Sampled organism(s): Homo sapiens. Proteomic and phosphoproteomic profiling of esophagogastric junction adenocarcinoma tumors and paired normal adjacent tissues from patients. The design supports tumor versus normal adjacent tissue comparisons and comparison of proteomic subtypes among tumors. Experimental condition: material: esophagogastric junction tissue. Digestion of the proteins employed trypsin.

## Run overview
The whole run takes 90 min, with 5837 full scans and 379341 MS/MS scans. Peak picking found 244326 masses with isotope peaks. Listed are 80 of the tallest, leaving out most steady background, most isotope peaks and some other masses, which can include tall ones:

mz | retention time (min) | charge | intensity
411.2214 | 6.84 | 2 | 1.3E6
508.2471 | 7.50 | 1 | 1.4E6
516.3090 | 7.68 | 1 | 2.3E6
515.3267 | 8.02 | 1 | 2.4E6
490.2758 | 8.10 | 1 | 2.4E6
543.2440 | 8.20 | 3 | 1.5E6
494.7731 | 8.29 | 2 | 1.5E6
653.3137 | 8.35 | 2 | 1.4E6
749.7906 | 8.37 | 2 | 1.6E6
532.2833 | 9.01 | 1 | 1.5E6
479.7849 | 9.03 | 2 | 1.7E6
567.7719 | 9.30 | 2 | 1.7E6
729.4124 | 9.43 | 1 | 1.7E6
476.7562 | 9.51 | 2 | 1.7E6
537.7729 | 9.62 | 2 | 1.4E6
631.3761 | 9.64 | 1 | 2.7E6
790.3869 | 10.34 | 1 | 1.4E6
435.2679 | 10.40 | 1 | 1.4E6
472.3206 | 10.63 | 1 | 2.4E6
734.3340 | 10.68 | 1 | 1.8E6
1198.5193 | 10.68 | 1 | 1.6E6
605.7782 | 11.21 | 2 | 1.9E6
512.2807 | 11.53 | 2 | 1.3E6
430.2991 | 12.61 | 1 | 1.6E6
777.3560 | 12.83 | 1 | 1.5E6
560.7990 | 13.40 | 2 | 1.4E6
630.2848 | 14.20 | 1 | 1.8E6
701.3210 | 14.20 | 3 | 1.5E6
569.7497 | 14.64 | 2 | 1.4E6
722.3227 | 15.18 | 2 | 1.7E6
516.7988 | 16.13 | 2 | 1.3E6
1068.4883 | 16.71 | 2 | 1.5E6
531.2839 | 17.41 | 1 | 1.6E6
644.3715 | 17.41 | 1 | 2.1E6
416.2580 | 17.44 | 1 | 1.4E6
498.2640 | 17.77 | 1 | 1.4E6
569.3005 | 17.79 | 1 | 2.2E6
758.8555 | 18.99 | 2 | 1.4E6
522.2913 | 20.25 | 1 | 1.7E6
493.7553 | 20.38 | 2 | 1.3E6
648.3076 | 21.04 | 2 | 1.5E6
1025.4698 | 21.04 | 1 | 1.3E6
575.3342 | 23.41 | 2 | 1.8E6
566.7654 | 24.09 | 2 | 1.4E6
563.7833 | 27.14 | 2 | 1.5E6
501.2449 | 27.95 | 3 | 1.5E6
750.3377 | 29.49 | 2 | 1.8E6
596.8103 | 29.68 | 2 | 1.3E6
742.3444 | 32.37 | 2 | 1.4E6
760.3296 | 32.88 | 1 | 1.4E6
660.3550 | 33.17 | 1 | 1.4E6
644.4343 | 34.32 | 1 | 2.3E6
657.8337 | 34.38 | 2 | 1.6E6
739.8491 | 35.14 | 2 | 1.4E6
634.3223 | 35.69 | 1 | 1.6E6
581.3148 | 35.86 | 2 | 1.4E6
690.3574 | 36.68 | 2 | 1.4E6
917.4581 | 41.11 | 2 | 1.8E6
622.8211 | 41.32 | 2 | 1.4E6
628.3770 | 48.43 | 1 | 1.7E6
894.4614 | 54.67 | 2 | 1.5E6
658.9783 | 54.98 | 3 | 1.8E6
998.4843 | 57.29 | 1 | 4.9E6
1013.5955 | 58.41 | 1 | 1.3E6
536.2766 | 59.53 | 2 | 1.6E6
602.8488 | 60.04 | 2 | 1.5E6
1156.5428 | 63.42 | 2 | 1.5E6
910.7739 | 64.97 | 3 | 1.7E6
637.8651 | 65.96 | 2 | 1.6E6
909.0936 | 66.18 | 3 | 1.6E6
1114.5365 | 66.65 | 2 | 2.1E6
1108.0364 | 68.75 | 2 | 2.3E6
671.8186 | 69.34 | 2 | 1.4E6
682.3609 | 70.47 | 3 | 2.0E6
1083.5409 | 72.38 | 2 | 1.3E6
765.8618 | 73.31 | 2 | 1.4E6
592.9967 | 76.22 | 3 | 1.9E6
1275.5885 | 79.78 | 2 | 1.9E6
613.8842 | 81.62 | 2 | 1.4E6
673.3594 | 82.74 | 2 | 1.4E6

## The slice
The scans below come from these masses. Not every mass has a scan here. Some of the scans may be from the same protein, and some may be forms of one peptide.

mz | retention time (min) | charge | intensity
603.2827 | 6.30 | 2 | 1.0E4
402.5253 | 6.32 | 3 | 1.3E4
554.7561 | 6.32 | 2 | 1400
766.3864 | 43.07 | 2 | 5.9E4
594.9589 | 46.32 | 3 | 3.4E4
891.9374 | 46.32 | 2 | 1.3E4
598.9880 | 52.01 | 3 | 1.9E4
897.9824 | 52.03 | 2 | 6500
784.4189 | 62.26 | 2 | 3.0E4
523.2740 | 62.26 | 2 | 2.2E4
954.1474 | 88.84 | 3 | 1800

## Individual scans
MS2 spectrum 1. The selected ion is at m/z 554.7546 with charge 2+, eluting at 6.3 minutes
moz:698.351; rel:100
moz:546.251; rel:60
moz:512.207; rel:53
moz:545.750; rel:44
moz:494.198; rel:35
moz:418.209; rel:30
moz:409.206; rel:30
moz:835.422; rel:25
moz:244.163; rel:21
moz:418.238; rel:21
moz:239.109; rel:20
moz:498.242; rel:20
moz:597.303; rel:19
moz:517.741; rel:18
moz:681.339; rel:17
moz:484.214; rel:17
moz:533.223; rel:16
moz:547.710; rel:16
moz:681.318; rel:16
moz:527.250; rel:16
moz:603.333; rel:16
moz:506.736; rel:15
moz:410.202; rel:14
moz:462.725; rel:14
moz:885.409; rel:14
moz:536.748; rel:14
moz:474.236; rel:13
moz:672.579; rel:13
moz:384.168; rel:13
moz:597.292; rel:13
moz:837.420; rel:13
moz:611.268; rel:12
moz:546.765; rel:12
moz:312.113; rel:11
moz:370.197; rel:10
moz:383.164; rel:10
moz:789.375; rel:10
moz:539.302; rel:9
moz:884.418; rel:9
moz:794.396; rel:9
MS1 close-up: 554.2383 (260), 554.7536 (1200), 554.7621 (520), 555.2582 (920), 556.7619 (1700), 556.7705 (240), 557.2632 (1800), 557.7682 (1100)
Annotation: 498.24: y4 | 597.30: y5 +V | 698.35: y6 +T | 835.42: y7 +H | 418.21: y7++ | 512.21: b5 | 611.27: b6 +V | 681.34: y6-NH3 | 409.21: y7-H2O++ | 517.74: y9-NH3++ | 494.20: b5-H2O | 484.21: a5 | 545.75: prec-H2O++ | 546.25: prec-NH3++
Call: GSEHTVEGHR
Posterior probability: 0.55
Alternative assignments: something unlisted, 0.45

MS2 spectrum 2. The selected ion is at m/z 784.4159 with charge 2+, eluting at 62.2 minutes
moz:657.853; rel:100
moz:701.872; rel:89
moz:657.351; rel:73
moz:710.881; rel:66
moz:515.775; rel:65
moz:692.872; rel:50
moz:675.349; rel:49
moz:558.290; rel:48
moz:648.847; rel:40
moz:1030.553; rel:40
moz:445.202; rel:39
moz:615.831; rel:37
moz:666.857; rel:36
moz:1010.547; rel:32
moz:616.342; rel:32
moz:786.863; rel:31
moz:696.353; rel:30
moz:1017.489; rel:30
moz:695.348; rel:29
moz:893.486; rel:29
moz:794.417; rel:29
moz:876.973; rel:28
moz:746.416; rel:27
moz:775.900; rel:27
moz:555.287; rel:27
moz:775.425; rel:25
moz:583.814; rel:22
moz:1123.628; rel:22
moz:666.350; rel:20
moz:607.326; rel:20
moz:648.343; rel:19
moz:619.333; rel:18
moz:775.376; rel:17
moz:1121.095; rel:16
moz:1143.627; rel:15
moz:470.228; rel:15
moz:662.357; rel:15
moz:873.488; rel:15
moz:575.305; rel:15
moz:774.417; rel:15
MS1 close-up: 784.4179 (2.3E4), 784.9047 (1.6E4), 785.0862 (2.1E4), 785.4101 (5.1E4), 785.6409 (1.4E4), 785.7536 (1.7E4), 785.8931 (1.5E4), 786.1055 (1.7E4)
Annotation: 675.35: y6 | 774.42: y7 +V | 873.49: y8 +V | 1010.55: y9 +H | 1123.63: y10 +I | 662.36: y12++ +AE | 710.88: y13++ +P | 445.20: b4 | 558.29: b5 +I | 695.35: b6 +H | 794.42: b7 +V | 893.49: b8 +V | 1030.55: b9 +H | 515.78: b9++ | 1143.63: b10 +L | 615.83: b11++ +S | 666.35: b12++ +T | 701.87: b13++ +A | 657.35: b12-H2O++ | 692.87: b13-H2O++ | 775.43: prec-H2O++ | 775.90: prec-NH3++ | 657.85: b12-H2O++ M+1
Call: FPAEIHVVHLSTAF
Posterior probability: 0.99
Alternative assignments: n/a

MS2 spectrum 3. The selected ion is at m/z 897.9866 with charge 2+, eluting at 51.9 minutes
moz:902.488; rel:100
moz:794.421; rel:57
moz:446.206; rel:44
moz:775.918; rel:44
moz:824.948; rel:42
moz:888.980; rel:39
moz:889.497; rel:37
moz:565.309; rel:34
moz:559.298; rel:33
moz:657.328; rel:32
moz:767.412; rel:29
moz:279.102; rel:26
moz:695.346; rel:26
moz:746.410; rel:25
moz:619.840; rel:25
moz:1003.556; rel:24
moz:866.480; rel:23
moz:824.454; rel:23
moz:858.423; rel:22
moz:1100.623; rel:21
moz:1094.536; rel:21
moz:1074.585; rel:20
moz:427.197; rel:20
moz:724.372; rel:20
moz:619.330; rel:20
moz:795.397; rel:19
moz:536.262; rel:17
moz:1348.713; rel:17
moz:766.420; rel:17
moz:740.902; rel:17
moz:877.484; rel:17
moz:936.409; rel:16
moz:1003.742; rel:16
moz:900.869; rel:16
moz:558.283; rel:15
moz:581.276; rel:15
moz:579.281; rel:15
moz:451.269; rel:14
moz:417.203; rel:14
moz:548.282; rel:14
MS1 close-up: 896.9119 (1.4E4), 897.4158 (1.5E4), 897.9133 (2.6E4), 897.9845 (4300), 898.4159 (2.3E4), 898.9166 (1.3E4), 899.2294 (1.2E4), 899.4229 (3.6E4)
Against scan 2, this peptide measures about 227.14 Da heavier. Shared peaks include scan 2's b5, b6 and b7. Moved by the same mass, divided by the ion's charge: that scan's y6 to 902.49 (y8 here), y8 to 1100.62 (y10 here), y12++ to 775.92 (y14++ here), y13++ to 824.45 (y15++ here).
Annotation: 565.31: y5 | 902.49: y8 +HLS | 1100.62: y10 +VV | 775.92: y14++ | 824.45: y15++ +P | 558.28: b5 | 695.35: b6 +H | 794.42: b7 +V | 548.28: y5-NH3 | 767.41: y14-NH3++ | 427.20: b4-H2O | 766.42: b14-H2O++ | 888.98: prec-H2O++
Call: FPAEIHVVHLSTAFAR
Posterior probability: 0.90
Alternative assignments: n/a

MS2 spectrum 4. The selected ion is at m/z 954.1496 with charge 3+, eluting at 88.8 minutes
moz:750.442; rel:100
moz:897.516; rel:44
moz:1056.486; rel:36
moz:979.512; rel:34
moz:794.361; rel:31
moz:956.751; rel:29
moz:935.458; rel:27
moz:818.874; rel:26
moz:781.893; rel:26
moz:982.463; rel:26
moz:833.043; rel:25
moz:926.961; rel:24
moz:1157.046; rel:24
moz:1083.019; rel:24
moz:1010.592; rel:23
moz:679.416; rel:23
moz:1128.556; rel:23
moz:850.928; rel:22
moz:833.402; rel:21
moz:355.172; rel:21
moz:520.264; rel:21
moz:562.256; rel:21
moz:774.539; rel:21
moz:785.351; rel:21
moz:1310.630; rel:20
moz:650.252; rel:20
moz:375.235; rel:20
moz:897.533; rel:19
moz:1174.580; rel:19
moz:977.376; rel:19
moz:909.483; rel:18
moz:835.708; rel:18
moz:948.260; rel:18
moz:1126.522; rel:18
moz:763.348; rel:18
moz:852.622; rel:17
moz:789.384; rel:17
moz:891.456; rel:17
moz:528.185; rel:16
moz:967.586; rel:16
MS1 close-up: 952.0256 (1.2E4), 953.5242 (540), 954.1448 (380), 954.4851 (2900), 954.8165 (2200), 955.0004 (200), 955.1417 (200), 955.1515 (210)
Annotation: 375.24: y3 +LSR | 979.51: y8 | 982.46: y17++ | 679.42: b8 | 750.44: b9 +A | 897.52: b10 +F | 1010.59: b11 +L | 891.46: y7-NH3 | 1083.02: y19-NH3++ | 1174.58: y21-H2O++
Call: PGGLAVLAAFLEEGPEENSAYEQLLSR
Posterior probability: 0.60
Alternative assignments: something unlisted, 0.40

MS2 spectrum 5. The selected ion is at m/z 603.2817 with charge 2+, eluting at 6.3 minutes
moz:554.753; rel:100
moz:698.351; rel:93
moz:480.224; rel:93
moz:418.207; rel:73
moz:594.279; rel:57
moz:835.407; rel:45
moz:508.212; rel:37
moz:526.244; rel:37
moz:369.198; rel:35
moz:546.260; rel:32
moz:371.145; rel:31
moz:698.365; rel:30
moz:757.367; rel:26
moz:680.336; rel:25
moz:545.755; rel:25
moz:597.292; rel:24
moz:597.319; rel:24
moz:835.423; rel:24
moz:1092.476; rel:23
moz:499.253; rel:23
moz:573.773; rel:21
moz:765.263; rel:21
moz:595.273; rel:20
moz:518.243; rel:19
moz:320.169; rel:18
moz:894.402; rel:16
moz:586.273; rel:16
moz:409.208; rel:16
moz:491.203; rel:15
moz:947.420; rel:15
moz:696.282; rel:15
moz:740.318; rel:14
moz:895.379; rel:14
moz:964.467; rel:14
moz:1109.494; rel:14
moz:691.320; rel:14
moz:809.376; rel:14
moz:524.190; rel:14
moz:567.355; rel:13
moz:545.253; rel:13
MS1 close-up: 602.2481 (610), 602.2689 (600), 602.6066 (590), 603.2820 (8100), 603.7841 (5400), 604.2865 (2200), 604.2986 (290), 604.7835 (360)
Annotation: 369.20: y3 +GHR | 597.32: y5 +VE | 698.35: y6 +T | 835.42: y7 +H | 418.21: y7++ | 964.47: y8 +E | 526.24: y9++ +S | 554.75: y10++ +G | 508.21: b5 | 894.40: b9 | 480.22: y4-H2O | 680.34: y6-H2O | 409.21: y7-H2O++ | 947.42: y8-NH3 | 545.76: y10-H2O++ | 594.28: prec-H2O++ | 546.26: y10-H2O++ M+1
Call: PGSEHTVEGHR
Posterior probability: 0.99
Alternative assignments: n/a

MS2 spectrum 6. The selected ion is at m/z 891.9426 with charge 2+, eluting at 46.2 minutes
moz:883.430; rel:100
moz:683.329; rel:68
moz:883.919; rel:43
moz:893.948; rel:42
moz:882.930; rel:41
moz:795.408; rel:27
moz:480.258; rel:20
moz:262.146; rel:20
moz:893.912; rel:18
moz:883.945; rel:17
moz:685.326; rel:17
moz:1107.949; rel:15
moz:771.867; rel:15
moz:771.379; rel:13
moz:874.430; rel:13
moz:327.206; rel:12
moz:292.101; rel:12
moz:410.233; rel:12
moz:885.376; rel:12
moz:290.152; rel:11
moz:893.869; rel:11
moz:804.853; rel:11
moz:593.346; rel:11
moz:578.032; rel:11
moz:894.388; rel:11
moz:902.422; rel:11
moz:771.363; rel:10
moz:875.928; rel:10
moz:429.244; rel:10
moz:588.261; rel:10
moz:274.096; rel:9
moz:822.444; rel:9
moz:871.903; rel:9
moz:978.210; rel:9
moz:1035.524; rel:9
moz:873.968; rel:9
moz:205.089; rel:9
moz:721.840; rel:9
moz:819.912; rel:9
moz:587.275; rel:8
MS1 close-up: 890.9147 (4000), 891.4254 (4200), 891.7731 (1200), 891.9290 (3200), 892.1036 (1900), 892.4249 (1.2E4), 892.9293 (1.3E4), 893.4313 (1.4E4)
Annotation: 262.15: y2 +SR | 771.36: y14++ | 480.26: b4 | 593.35: b5 +L | 795.41: b7 +SD | 882.93: prec-H2O++ | 883.43: prec-NH3++ | 771.87: y14++ M+1
Call: QLHTLSDTLWGPGDSR
Posterior probability: 0.90
Alternative assignments: n/a

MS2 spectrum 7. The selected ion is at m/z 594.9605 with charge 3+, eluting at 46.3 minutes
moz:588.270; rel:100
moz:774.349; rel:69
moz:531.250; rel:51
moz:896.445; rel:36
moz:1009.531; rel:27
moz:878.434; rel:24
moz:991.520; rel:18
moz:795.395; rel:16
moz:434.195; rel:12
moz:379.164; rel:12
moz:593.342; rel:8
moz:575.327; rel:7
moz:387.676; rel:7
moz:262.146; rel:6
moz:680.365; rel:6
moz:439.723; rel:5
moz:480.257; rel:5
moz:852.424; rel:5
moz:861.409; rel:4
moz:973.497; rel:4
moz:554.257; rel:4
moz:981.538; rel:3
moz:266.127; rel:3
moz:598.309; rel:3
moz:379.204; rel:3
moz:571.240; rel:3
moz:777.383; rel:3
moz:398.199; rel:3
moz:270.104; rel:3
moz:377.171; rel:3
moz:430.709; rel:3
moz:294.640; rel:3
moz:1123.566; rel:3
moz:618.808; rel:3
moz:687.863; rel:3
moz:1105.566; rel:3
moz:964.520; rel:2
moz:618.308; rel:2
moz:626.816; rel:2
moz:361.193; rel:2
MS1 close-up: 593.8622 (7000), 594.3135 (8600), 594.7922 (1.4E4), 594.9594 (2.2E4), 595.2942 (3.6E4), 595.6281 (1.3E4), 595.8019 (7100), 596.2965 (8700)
Same neutral mass as scan 6, at another charge and at about the same time. Recurring here: scan 6's b4, b5, b7 and y2.
Annotation: 262.15: y2 +SR | 377.17: y3 +D | 434.20: y4 +G | 531.25: y5 +P | 266.13: y5++ | 588.27: y6 +G | 294.64: y6++ | 774.35: y7 +W | 387.68: y7++ | 379.20: b3 +QLH | 480.26: b4 +T | 593.34: b5 +L | 680.37: b6 +S | 795.40: b7 +D | 398.20: b7++ | 896.45: b8 +T | 1009.53: b9 +L | 598.31: b10++ +W | 626.82: b11++ +G | 571.24: y6-NH3 | 379.16: y7-NH3++ | 361.19: b3-H2O | 575.33: b5-H2O | 777.38: b7-H2O | 878.43: b8-H2O | 439.72: b8-H2O++ | 991.52: b9-H2O | 618.31: b11-NH3++ | 270.10: internal PGD | 618.81: b11-NH3++ M+1
Call: QLHTLSDTLWGPGDSR
Posterior probability: 0.99
Alternative assignments: n/a

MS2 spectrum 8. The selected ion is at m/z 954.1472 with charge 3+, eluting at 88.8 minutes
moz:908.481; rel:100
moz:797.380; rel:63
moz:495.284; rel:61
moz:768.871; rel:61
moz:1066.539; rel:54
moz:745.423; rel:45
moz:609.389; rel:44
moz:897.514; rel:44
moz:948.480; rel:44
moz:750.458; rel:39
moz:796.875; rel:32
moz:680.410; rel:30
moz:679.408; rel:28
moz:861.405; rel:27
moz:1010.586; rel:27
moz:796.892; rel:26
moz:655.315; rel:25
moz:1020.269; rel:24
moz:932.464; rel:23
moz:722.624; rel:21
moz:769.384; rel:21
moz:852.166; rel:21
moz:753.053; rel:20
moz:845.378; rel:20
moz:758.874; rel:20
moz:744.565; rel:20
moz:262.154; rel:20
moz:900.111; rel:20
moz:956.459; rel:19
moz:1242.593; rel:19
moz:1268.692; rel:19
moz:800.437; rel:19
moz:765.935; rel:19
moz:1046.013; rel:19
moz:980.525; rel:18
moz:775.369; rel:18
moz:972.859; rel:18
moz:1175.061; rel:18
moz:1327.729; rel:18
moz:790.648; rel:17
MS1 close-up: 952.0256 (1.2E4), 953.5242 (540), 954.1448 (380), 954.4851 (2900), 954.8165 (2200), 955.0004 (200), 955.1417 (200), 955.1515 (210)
Annotation: 262.15: y2 +SR | 745.42: y6 | 908.48: y7 +Y | 1066.54: y9 +SA | 655.32: y11++ +EN | 796.88: y14++ +GPE | 861.41: y15++ +E | 495.28: b6 | 679.41: b8 +LA | 750.46: b9 +A | 897.51: b10 +F | 1010.59: b11 +L | 1268.69: b13 +EE | 1175.06: y21-NH3++ | 948.48: prec-NH3+++
Call: PGGLAVLAAFLEEGPEENSAYEQLLSR
Posterior probability: 0.90
Alternative assignments: n/a

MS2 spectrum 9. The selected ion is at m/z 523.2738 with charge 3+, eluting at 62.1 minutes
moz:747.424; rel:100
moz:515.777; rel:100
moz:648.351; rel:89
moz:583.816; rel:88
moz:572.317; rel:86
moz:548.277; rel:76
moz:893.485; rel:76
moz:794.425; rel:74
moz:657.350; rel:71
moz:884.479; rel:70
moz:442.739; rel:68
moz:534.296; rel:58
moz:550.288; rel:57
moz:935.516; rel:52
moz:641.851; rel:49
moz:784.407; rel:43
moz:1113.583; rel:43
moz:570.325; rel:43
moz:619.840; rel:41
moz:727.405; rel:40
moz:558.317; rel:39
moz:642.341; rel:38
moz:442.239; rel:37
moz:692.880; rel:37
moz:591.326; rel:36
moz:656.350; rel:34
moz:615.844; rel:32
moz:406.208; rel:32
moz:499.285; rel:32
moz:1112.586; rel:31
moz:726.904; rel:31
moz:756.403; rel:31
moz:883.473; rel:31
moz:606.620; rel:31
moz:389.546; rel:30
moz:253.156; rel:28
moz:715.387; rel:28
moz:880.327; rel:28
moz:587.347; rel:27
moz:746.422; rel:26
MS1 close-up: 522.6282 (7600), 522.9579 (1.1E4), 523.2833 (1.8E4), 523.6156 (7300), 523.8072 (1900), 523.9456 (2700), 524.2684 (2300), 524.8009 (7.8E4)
Annotation: 794.43: b7 | 893.49: b8 +V | 515.78: b9++ +H | 572.32: b10++ +L | 615.84: b11++ +S | 756.40: y7-H2O | 657.35: b12-H2O++ | 692.88: b13-H2O++
Call: FPAEIHVVHLSTAF
Posterior probability: 0.45
Alternative assignments: something unlisted, 0.55

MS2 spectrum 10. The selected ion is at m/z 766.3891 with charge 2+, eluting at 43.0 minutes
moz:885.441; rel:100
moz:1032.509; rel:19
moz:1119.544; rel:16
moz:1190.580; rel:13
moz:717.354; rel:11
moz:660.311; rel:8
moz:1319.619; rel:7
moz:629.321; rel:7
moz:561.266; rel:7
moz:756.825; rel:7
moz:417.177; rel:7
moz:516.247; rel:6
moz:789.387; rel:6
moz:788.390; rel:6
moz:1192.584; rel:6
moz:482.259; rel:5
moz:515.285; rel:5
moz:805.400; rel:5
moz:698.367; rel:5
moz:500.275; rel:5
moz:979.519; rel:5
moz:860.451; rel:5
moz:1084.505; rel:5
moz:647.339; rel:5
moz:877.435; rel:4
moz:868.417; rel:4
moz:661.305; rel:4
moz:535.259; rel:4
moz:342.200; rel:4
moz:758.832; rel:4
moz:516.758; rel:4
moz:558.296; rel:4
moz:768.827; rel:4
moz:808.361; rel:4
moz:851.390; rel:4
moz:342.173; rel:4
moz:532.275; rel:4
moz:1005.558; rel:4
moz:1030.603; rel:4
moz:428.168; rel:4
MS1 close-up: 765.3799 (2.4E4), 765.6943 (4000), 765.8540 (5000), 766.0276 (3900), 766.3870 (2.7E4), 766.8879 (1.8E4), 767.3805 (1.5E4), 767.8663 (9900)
Annotation: 561.27: y5 | 717.35: y7 +GV | 788.39: y8 +A | 885.44: y9 +P | 1032.51: y10 +F | 516.76: y10++ | 1119.54: y11 +S | 1190.58: y12 +A | 1319.62: y13 +E | 660.31: y13++ | 342.20: b3 +VIE | 500.28: b5 +AS | 647.34: b6 +F | 342.17: y3-NH3 | 868.42: y9-NH3 | 482.26: b5-H2O | 629.32: b6-H2O | 789.39: y8 M+1
Call: VIEASFPAGVDSSPR
Posterior probability: 0.99
Alternative assignments: n/a

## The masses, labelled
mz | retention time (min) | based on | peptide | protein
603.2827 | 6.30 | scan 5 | PGSEHTVEGHR | CA9
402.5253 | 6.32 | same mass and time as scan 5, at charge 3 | PGSEHTVEGHR | CA9
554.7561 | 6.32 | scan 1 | GSEHTVEGHR (uncertain) | CA9, if the peptide is right
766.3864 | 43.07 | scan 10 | VIEASFPAGVDSSPR | CA9
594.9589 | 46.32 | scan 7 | QLHTLSDTLWGPGDSR | CA9
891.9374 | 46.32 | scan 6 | QLHTLSDTLWGPGDSR | CA9
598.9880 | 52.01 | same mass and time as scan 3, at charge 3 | FPAEIHVVHLSTAFAR | CA9
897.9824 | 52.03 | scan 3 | FPAEIHVVHLSTAFAR | CA9
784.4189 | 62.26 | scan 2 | FPAEIHVVHLSTAF | CA9
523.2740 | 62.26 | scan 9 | FPAEIHVVHLSTAF (only a guess) | CA9, if the peptide is right
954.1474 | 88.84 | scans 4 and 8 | PGGLAVLAAFLEEGPEENSAYEQLLSR | CA9

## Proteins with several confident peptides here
- Scans 2, 3, 5, 6, 7, 8 and 10: 6 peptides of Carbonic anhydrase 9 (CA9, Q16790). These scans cover residues 235-261, 269-295, 355-370 and 385-399 of its 459 residues. Scans 1, 4 and 9 may belong here too.